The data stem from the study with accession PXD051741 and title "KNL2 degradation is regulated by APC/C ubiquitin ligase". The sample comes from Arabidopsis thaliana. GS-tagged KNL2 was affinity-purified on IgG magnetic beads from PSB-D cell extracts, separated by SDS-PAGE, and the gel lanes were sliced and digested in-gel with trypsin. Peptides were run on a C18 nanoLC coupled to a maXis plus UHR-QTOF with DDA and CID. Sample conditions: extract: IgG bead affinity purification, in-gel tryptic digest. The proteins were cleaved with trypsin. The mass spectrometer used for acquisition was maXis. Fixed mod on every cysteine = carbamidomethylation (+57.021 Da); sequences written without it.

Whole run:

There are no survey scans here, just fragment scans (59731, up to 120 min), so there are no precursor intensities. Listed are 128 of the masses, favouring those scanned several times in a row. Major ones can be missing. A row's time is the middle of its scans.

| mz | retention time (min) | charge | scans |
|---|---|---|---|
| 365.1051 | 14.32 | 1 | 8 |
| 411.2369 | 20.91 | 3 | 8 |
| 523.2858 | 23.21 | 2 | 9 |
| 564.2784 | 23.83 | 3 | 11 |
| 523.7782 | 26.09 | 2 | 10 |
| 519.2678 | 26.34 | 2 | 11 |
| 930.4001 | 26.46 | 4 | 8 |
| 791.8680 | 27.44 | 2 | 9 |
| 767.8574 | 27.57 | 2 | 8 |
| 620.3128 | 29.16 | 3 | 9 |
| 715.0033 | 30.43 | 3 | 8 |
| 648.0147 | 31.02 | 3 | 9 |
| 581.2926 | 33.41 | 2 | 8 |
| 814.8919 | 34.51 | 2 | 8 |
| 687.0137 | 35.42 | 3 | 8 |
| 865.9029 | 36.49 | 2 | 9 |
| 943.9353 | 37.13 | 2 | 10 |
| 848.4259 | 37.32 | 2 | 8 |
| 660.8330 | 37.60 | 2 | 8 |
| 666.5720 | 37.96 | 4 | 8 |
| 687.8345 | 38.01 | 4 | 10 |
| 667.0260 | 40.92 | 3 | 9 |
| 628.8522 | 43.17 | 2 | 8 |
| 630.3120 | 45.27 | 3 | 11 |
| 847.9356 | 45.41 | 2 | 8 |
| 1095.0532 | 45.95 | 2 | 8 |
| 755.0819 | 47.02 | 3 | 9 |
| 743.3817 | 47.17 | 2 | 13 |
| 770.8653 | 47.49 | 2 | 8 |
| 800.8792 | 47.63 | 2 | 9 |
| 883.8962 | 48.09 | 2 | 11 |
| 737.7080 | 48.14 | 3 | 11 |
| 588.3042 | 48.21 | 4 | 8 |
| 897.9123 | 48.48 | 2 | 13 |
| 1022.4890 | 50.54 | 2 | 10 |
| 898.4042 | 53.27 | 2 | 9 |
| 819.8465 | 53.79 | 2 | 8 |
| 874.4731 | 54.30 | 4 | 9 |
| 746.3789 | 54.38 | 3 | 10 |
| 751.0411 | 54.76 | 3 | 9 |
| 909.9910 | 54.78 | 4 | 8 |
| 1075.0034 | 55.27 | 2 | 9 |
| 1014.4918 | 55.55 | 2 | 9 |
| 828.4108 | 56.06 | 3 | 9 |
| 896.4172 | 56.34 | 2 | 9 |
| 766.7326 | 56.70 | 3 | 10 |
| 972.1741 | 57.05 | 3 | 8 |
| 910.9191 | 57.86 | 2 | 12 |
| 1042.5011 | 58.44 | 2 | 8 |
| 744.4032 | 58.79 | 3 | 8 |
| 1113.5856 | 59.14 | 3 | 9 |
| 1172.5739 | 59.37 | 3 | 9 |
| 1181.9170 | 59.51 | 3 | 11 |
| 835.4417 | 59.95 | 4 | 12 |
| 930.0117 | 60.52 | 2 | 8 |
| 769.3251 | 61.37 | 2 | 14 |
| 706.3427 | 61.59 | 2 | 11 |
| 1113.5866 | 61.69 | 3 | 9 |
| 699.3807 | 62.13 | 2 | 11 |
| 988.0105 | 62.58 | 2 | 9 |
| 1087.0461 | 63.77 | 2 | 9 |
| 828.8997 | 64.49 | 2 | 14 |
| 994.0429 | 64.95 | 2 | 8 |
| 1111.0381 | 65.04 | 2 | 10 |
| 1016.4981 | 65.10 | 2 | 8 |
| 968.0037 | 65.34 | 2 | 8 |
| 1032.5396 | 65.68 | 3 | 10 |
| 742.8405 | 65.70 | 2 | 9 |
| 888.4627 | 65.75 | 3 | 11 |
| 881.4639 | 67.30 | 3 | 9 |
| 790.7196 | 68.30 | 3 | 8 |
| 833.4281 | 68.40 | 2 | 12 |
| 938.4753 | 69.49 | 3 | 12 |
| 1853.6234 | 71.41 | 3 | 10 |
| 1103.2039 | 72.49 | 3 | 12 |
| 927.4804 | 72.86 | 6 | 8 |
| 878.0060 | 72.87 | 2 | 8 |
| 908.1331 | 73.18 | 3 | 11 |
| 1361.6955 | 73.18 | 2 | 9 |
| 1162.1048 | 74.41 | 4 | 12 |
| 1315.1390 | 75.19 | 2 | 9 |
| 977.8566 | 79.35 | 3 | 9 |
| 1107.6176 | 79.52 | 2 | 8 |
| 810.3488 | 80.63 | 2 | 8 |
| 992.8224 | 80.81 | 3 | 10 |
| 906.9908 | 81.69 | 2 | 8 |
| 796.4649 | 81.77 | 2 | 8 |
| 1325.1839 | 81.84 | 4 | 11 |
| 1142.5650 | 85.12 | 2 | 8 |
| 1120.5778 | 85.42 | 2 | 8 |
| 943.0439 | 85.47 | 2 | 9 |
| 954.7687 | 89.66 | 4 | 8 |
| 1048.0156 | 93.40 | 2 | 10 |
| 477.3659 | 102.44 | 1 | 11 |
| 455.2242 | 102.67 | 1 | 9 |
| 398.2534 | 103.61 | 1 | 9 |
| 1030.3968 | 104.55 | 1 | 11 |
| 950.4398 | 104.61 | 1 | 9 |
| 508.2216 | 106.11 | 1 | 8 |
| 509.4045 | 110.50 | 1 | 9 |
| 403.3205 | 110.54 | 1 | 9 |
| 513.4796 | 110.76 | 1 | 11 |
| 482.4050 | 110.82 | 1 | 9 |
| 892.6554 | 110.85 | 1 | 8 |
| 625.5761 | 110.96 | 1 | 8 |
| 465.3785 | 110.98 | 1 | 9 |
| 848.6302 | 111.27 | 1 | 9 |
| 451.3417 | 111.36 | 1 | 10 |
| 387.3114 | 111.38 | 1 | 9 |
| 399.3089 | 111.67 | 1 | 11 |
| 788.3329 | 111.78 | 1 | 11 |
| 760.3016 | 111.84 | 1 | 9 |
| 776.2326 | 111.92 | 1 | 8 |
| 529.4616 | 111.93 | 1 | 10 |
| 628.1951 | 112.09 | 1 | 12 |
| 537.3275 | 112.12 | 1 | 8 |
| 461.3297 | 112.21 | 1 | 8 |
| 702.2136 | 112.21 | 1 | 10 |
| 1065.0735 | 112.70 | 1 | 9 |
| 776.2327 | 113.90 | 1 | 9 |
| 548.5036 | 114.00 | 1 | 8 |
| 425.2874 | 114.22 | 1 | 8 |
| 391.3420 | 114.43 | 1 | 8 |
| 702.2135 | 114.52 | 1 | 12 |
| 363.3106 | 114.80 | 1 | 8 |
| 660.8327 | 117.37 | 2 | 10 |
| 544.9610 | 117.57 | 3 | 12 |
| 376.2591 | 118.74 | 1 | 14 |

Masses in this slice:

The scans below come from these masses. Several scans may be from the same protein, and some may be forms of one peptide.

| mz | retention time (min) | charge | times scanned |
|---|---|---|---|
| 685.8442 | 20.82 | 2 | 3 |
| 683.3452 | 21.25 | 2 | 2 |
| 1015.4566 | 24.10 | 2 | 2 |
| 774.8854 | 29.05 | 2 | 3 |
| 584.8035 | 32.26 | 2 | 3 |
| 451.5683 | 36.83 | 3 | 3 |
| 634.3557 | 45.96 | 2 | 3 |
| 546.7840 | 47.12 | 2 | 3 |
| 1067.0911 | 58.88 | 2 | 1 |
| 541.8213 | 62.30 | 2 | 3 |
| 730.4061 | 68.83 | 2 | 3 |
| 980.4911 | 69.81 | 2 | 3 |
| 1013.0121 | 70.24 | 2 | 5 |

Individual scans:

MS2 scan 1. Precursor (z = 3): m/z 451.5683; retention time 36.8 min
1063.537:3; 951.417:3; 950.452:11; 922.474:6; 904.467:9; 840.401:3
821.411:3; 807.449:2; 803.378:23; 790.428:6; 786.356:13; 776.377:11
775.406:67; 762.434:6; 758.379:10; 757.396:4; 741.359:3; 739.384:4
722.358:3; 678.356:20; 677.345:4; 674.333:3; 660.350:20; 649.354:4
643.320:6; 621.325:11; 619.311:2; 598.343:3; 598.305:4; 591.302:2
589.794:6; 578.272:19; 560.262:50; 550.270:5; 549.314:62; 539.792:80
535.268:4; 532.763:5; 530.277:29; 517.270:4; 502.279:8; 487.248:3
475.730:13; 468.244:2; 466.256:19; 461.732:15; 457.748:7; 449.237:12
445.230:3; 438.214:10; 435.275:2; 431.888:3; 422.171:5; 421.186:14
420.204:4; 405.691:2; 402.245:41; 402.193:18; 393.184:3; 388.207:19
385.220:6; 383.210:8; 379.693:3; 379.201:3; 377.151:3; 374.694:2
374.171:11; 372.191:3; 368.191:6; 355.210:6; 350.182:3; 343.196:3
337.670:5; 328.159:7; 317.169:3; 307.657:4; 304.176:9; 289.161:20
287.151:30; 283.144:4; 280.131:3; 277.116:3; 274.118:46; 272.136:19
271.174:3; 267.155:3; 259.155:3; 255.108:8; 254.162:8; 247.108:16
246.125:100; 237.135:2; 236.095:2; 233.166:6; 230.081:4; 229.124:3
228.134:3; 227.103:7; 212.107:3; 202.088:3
Annotation: no assignments
Suggested sequence: none found

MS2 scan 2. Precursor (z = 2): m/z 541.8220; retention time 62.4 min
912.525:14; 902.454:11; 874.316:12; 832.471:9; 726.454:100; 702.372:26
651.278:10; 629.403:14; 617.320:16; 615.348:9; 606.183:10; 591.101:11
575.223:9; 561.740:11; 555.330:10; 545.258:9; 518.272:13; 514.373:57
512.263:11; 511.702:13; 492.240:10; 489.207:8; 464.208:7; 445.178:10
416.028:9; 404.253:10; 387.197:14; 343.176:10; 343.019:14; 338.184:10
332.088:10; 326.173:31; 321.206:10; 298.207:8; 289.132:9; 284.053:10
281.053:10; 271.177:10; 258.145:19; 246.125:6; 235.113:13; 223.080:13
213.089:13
Annotation: 514.373 y4, 629.403 y5, 726.454 y6, 912.525 y7, 271.177 y2-NH3, 326.173 int(PDL)
Suggested sequence: GIWPDLLIR
Match probability: 99%
Source protein: Protein TRANSPARENT TESTA 9 (TT9, Q8W4P9)

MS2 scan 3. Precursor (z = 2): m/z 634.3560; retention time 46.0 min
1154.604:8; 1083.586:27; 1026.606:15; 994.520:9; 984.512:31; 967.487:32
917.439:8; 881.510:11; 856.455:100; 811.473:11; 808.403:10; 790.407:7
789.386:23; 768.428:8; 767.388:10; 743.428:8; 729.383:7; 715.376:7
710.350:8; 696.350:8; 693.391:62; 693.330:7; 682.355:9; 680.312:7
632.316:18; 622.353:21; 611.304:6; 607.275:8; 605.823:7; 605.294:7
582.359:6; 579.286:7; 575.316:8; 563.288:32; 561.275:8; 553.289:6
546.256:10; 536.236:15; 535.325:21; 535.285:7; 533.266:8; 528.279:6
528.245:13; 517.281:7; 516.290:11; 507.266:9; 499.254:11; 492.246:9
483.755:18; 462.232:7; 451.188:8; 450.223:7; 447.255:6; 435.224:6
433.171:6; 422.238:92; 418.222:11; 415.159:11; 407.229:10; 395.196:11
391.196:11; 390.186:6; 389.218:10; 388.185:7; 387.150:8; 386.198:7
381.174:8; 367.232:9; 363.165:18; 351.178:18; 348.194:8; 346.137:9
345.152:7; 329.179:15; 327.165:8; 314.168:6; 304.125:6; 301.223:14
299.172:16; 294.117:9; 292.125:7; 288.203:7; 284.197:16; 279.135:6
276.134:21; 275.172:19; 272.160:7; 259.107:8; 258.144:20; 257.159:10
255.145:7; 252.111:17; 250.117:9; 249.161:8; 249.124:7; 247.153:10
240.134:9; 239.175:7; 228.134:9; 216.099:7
Annotation: 275.172 y2, 422.238 y3, 535.325 y4, 622.353 y5, 693.391 y6, 856.455 y7, 984.512 y8, 1083.586 y9, 1154.604 y10, 284.197 b3, 575.316 b5, 257.159 y2-H2O, 258.144 y2-NH3, 967.487 y8-NH3, 483.755 y8-H2O^2, 715.376 b7-H2O, 272.160 int(ASI), 299.172 int(AVQ), 348.194 int(SIF), 363.165 int(QYA), 389.218 int(IFQ), 391.196 int(VQY), 435.224 int(YASI), 462.232 int(AVQY)
Suggested sequence: IAVQYASIFQK
Match probability: 99%
Source protein: C3H1-type domain-containing protein (AN1_LOCUS9247, A0A654EWZ8)

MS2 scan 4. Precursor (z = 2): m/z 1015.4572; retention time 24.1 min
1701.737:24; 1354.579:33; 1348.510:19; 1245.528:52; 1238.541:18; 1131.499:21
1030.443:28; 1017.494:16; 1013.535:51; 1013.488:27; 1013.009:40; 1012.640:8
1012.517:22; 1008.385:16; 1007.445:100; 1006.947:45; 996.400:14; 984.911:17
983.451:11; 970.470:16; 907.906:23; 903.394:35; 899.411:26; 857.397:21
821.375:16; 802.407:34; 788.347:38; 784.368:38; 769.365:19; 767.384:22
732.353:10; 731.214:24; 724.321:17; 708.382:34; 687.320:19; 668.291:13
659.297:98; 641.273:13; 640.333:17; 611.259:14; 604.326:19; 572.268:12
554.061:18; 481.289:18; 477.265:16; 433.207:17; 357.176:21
Annotation: 433.207 y3, 659.297 y5, 788.347 y6, 1030.443 y8, 1131.499 y9, 1245.528 y10, 1701.737 y14, 907.906 y15^2, 572.268 b5, 899.411 b8, 668.291 b6-H2O, 983.451 b9-NH3, 1354.579 b12-NH3, 1006.947 p-NH3^2, 357.176 int(INE), 1007.445 p-NH3^2 iso1
Suggested sequence: SQINENVNTQNEPEEER
Match probability: 99%
Source protein: hypothetical protein (AT9943_LOCUS19289, A0A7G2FEZ6)

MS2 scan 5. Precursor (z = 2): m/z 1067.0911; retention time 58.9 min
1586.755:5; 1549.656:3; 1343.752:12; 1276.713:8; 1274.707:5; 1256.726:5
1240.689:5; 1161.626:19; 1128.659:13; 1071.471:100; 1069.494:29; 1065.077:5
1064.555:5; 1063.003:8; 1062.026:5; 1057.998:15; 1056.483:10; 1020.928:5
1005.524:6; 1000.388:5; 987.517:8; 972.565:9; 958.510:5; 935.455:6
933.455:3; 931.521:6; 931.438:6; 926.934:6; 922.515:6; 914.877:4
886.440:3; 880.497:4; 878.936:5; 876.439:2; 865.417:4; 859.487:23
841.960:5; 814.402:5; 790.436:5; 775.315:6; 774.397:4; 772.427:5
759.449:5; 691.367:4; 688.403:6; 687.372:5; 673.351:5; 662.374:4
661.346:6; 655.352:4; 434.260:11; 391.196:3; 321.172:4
Annotation: 321.172 y3, 434.260 y4, 859.487 y8, 972.565 y9, 1128.659 y11, 1256.726 y12, 1343.752 y13, 691.367 b6, 790.436 b7, 1005.524 b9, 1161.626 b11, 1274.707 b12, 673.351 b6-H2O, 772.427 b7-H2O, 987.517 b9-H2O
Suggested sequence: LATEYLVSQGVLPQTVLSSK
Match probability: 90%
Source protein: Uncharacterized protein At4g26450 (At4g26450, P0CB21)

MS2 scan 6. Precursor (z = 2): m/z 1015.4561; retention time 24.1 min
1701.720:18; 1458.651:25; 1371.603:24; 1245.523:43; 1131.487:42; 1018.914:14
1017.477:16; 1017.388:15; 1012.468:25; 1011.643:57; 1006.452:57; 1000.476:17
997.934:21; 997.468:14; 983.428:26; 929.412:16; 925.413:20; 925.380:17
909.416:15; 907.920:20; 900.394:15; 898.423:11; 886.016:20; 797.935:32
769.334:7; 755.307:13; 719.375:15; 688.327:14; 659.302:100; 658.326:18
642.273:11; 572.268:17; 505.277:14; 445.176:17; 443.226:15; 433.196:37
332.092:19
The same precursor as scan 4 and at about the same time. Shared peaks include that scan's b5, y3, y5, y9, y10, y14 and y15^2.
Annotation: 433.196 y3, 659.302 y5, 1131.487 y9, 1245.523 y10, 1458.651 y12, 1701.720 y14, 907.920 y15^2, 443.226 b4, 572.268 b5, 1000.476 b9, 1371.603 b12, 642.273 y5-NH3, 983.428 b9-NH3, 1006.452 p-H2O^2
Suggested sequence: SQINENVNTQNEPEEER
Match probability: 99%
Source protein: hypothetical protein (AT9943_LOCUS19289, A0A7G2FEZ6)

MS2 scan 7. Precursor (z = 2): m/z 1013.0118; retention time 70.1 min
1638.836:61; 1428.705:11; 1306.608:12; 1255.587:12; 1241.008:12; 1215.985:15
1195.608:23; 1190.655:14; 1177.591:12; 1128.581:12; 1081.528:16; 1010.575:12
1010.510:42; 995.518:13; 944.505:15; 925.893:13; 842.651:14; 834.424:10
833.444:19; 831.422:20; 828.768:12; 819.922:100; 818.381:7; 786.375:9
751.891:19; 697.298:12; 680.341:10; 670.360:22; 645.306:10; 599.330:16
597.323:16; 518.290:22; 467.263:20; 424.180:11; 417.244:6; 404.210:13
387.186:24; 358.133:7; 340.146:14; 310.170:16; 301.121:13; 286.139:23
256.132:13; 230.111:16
Annotation: 404.210 y3, 1428.705 y12, 1638.836 y14, 819.922 y14^2, 286.139 b3, 387.186 b4, 597.323 b6, 831.422 b8, 944.505 b9
Suggested sequence: DAVTPLAYLSYADQLEQK
Match probability: 90%
Source protein: C3H1-type domain-containing protein (AN1_LOCUS9247, A0A654EWZ8)

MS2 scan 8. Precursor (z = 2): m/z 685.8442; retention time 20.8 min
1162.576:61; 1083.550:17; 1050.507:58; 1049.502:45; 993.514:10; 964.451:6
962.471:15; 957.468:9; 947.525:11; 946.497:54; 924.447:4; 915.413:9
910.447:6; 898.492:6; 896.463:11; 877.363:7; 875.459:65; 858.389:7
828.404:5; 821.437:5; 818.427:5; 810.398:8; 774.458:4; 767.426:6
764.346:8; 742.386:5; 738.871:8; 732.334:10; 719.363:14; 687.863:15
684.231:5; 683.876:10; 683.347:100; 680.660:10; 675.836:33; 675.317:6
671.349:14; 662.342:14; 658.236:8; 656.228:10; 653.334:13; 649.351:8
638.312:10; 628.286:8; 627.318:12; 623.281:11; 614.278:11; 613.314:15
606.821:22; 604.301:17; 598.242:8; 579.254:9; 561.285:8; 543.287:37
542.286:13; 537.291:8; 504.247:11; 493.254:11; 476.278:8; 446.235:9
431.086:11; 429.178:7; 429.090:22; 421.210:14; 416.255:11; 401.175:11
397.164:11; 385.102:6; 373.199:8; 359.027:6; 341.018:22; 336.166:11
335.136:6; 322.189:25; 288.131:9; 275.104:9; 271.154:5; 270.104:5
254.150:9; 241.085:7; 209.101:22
Annotation: no assignments
Suggested sequence: no reliable match

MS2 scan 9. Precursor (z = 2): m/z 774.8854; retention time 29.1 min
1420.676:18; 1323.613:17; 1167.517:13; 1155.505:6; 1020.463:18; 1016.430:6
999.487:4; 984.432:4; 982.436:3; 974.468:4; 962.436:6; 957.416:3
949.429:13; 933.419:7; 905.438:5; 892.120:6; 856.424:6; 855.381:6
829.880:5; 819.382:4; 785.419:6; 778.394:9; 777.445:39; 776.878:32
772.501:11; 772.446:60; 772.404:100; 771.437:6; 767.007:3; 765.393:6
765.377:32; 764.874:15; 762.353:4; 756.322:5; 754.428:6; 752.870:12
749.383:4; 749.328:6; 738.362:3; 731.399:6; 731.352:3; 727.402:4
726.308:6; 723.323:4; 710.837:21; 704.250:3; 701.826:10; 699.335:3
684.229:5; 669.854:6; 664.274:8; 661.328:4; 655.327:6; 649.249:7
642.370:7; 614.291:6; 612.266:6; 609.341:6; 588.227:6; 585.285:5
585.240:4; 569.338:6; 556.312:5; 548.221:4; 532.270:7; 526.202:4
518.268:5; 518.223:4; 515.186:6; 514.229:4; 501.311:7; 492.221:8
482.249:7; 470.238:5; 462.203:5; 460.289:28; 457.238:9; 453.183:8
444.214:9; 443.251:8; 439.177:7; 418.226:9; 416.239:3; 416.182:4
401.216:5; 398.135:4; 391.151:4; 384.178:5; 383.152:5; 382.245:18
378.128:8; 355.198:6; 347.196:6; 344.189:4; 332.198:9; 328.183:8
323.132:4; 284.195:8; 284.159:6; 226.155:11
Annotation: 460.289 y4, 819.382 y7, 933.419 y8, 1020.463 y9, 1167.517 y10, 1323.613 y12, 1420.676 y13, 710.837 y13^2, 226.155 b2, 382.245 b4, 974.468 b9, 701.826 y13-H2O^2, 957.416 b9-NH3
Suggested sequence: KPGVFSNDEDALTR
Match probability: 70%
Close rivals: KPGVFSNDEDAITR (30%)
Source protein: C3H1-type domain-containing protein (AN1_LOCUS9247, A0A654EWZ8)

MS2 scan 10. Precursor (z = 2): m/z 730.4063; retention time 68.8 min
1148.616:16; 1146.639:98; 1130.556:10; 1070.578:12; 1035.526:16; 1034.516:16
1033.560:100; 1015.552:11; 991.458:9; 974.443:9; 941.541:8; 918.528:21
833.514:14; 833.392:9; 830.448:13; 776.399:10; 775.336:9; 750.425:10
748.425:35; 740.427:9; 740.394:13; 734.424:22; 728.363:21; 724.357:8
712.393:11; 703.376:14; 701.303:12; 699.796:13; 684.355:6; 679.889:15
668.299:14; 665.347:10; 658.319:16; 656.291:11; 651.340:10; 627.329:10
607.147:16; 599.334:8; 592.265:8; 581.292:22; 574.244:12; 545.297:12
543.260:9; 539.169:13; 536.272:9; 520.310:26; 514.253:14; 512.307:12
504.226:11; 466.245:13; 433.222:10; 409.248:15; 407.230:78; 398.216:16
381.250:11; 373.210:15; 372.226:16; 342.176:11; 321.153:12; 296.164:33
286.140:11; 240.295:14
Annotation: 407.230 y3, 520.310 y4, 748.425 y6, 918.528 y8, 1033.560 y9, 1146.639 y10, 712.393 b7, 1015.552 y9-H2O, 296.164 b3-H2O, 409.248 b4-H2O, 581.292 b6-H2O, 286.140 int(IDG)
Suggested sequence: EAIIDGLLDLPYK
Match probability: 99%
Source protein: Glutamine--fructose-6-phosphate aminotransferase [isomerizing] 1 (GFAT1, Q9LIP9)

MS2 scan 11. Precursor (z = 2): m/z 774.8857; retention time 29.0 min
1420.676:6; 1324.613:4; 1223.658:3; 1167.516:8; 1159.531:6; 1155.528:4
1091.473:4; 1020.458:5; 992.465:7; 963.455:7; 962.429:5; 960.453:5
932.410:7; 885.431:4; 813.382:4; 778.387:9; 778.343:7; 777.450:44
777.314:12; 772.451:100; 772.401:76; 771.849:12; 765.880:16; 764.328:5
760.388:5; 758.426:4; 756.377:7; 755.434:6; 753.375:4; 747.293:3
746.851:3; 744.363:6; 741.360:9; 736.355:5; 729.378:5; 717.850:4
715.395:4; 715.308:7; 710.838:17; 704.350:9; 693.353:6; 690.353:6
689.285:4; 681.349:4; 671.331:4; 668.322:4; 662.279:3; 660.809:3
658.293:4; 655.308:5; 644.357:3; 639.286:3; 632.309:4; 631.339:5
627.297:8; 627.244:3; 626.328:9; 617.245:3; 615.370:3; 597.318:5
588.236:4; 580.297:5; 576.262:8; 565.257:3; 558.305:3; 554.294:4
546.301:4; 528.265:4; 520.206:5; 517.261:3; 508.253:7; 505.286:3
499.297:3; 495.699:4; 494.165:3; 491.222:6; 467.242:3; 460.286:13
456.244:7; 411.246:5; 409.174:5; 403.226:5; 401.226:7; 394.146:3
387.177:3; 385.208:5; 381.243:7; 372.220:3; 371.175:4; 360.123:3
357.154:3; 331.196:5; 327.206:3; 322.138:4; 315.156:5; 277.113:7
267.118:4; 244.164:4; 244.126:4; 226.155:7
Annotation: 460.286 y4, 704.350 y6, 1020.458 y9, 1167.516 y10, 1420.676 y13, 710.838 y13^2, 226.155 b2, 372.220 y3-NH3, 765.880 p-H2O^2
Suggested sequence: KPGVFSNDEDALTR
Match probability: 65%
Close rivals: KPGVFSNDEDAITR (25%)
Source protein: C3H1-type domain-containing protein (AN1_LOCUS9247, A0A654EWZ8)

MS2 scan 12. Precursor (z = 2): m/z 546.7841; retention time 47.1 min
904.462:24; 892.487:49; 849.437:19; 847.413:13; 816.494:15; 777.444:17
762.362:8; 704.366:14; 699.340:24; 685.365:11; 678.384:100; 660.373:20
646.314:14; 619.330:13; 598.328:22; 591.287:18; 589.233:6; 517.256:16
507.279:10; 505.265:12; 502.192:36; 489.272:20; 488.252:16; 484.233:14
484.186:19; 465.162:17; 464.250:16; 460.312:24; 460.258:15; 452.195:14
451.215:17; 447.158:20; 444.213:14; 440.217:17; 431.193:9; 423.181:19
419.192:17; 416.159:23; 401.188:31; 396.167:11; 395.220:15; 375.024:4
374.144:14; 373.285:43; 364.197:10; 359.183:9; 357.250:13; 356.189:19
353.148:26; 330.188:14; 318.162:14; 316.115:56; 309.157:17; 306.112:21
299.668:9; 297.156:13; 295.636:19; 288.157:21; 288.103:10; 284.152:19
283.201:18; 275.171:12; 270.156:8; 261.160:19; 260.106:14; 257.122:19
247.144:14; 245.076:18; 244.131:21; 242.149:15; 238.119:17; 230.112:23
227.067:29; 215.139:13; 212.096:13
Annotation: 373.285 y3, 460.312 y4, 678.384 y6, 777.444 y7, 892.487 y8, 316.115 b3, 660.373 y6-H2O, 288.103 int(MSS-H2O), 288.157 int(SSL), 306.112 int(MSS)
Suggested sequence: AEDVMSSLLK
Match probability: 99%
Source protein: C3H1-type domain-containing protein (AN1_LOCUS9247, A0A654EWZ8)

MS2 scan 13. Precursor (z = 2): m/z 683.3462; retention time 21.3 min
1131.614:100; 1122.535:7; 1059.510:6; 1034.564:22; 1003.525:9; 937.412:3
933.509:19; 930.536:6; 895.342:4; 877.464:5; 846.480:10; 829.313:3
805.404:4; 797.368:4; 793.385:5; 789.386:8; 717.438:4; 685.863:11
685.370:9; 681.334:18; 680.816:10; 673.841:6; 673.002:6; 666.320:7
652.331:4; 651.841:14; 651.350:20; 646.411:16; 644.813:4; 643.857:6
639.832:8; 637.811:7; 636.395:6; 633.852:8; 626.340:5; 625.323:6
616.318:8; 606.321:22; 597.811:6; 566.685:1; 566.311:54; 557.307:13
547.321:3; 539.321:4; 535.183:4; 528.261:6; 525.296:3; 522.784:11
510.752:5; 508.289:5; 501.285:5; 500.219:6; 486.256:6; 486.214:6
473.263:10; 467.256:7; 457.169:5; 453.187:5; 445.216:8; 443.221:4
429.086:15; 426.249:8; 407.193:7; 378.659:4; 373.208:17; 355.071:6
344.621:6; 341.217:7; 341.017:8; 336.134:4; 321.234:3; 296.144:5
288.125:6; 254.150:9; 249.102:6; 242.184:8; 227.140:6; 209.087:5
Annotation: 646.411 y5, 717.438 y6, 846.480 y7, 933.509 y8, 467.256 y8^2, 1034.564 y9, 1131.614 y10, 566.311 y10^2, 639.832 y11^2, 557.307 y10-H2O^2, 651.350 p-CH4SO^2
Suggested sequence: SM[+15.9949]PTSEAFRPVK
Match probability: 99%
Source protein: C3H1-type domain-containing protein (AN1_LOCUS9247, A0A654EWZ8)

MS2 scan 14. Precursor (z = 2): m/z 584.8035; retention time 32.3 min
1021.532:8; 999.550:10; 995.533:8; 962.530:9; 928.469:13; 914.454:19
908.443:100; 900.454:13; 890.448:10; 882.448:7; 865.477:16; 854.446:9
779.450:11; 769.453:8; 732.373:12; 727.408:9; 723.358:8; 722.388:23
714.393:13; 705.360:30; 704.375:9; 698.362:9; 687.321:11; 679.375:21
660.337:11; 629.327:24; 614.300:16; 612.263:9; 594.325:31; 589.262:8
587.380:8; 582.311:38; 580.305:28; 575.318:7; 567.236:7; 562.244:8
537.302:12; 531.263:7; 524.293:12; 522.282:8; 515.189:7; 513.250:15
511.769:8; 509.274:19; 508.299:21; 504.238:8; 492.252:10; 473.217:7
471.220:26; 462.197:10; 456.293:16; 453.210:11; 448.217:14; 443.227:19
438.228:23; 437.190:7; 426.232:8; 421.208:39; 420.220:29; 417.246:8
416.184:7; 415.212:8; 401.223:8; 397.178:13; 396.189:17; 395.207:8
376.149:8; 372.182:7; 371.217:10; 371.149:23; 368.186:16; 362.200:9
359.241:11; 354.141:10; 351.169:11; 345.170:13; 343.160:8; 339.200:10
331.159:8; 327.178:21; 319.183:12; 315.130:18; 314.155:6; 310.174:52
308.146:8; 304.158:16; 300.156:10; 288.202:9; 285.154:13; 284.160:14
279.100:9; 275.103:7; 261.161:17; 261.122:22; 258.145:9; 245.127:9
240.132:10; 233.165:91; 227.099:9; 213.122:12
Annotation: 310.174 y2, 438.228 y3, 537.302 y4, 594.325 y5, 722.388 y6, 908.443 y8, 1021.532 y9, 261.161 b2, 421.208 y3-NH3, 705.360 y6-NH3, 890.448 y8-H2O, 614.300 b6-H2O, 233.165 a2, 285.154 int(QGV), 300.156 int(LGE), 315.130 int(GEQ), 448.217 int(GVQY)
Suggested sequence: FLGEQGVQYK
Match probability: 99%
Source protein: C3H1-type domain-containing protein (AN1_LOCUS9247, A0A654EWZ8)

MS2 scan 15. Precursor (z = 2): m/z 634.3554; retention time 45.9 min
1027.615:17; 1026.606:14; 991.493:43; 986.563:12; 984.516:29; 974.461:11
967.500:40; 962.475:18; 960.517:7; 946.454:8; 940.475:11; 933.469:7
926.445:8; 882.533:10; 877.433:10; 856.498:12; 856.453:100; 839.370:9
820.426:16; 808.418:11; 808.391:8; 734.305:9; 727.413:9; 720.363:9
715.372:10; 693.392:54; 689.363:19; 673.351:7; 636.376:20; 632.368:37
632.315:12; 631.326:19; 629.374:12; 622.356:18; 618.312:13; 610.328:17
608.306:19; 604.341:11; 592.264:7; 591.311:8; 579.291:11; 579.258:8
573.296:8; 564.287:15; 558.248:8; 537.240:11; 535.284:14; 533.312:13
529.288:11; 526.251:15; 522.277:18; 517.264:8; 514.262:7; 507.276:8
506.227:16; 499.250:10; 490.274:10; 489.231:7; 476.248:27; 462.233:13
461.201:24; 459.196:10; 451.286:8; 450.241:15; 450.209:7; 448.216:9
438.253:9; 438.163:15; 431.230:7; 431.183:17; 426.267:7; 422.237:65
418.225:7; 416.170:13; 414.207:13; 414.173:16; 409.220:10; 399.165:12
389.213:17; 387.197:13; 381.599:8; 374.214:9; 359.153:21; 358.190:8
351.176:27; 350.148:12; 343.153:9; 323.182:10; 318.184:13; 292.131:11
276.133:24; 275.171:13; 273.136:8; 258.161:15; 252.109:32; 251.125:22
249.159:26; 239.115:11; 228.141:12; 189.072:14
Same precursor as scan 3 and at about the same time. Recurring here: that scan's y2, y3, y5, y6, y7 and y8.
Annotation: 275.171 y2, 422.237 y3, 622.356 y5, 693.392 y6, 856.453 y7, 984.516 y8, 604.341 y5-H2O, 715.372 b7-H2O, 462.233 int(AVQY), 476.248 int(SIFQ)
Suggested sequence: IAVQYASIFQK
Match probability: 99%
Source protein: C3H1-type domain-containing protein (AN1_LOCUS9247, A0A654EWZ8)

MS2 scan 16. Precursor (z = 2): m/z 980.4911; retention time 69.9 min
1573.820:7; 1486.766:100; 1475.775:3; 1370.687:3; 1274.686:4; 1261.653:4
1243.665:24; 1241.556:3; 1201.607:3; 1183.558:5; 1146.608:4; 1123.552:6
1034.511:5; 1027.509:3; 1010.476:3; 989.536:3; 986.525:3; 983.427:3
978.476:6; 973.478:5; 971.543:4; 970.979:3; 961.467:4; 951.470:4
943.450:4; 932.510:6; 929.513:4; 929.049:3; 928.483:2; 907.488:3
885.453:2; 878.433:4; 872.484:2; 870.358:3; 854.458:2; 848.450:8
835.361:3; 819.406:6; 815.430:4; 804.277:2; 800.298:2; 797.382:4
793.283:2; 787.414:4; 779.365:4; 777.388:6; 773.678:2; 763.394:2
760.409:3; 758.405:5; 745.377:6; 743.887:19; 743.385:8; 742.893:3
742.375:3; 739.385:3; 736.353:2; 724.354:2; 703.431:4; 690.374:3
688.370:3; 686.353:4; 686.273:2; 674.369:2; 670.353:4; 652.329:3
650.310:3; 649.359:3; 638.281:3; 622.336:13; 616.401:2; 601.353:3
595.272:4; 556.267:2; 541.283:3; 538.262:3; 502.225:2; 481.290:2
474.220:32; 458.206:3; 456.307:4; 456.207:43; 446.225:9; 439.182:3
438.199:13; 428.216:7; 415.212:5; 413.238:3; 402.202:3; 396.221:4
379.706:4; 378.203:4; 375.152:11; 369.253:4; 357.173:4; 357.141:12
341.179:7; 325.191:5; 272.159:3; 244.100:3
Annotation: 616.401 y6, 703.431 y7, 1274.686 y12, 1486.766 y14, 743.887 y14^2, 375.152 b4, 474.220 b5, 686.353 y13-H2O^2, 885.453 y17-H2O^2, 357.141 b4-H2O, 456.207 b5-H2O, 446.225 a5
Suggested sequence: TADSVPDDDDLLSSILVGK
Match probability: 90%
Source protein: hypothetical protein (AT9943_LOCUS19289, A0A7G2FEZ6)

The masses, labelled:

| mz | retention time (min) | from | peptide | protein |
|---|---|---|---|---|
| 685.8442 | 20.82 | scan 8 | unknown | - |
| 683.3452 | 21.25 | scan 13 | SM[+15.9949]PTSEAFRPVK | C3H1-type domain-containing protein (A0A654EWZ8) |
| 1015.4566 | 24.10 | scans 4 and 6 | SQINENVNTQNEPEEER | hypothetical protein (A0A7G2FEZ6) |
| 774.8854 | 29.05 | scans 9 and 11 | KPGVFSNDEDALTR (I or L uncertain) | C3H1-type domain-containing protein (A0A654EWZ8) |
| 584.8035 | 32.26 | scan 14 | FLGEQGVQYK | C3H1-type domain-containing protein (A0A654EWZ8) |
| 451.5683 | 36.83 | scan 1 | unknown | - |
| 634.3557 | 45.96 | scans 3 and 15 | IAVQYASIFQK | C3H1-type domain-containing protein (A0A654EWZ8) |
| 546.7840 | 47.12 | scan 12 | AEDVMSSLLK | C3H1-type domain-containing protein (A0A654EWZ8) |
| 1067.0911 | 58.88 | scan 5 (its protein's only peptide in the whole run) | LATEYLVSQGVLPQTVLSSK | At4g26450 (rests on one peptide) |
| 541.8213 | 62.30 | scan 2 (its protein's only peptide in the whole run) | GIWPDLLIR | TT9 (rests on one peptide) |
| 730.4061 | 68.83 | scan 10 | EAIIDGLLDLPYK | GFAT1 |
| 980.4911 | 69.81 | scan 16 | TADSVPDDDDLLSSILVGK | hypothetical protein (A0A7G2FEZ6) |
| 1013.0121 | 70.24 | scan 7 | DAVTPLAYLSYADQLEQK | C3H1-type domain-containing protein (A0A654EWZ8) |

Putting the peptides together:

- Scans 3, 7, 9, 11, 12, 13, 14 and 15: 6 peptides of C3H1-type domain-containing protein (AN1_LOCUS9247, A0A654EWZ8). These scans cover residues 187-196, 258-275, 373-383, 412-425, 612-621 and 775-786 of its 807 residues.
- Scans 4, 6 and 16: 2 peptides of hypothetical protein (AT9943_LOCUS19289, A0A7G2FEZ6). These scans cover residues 840-856 and 1032-1050 of its 1553 residues.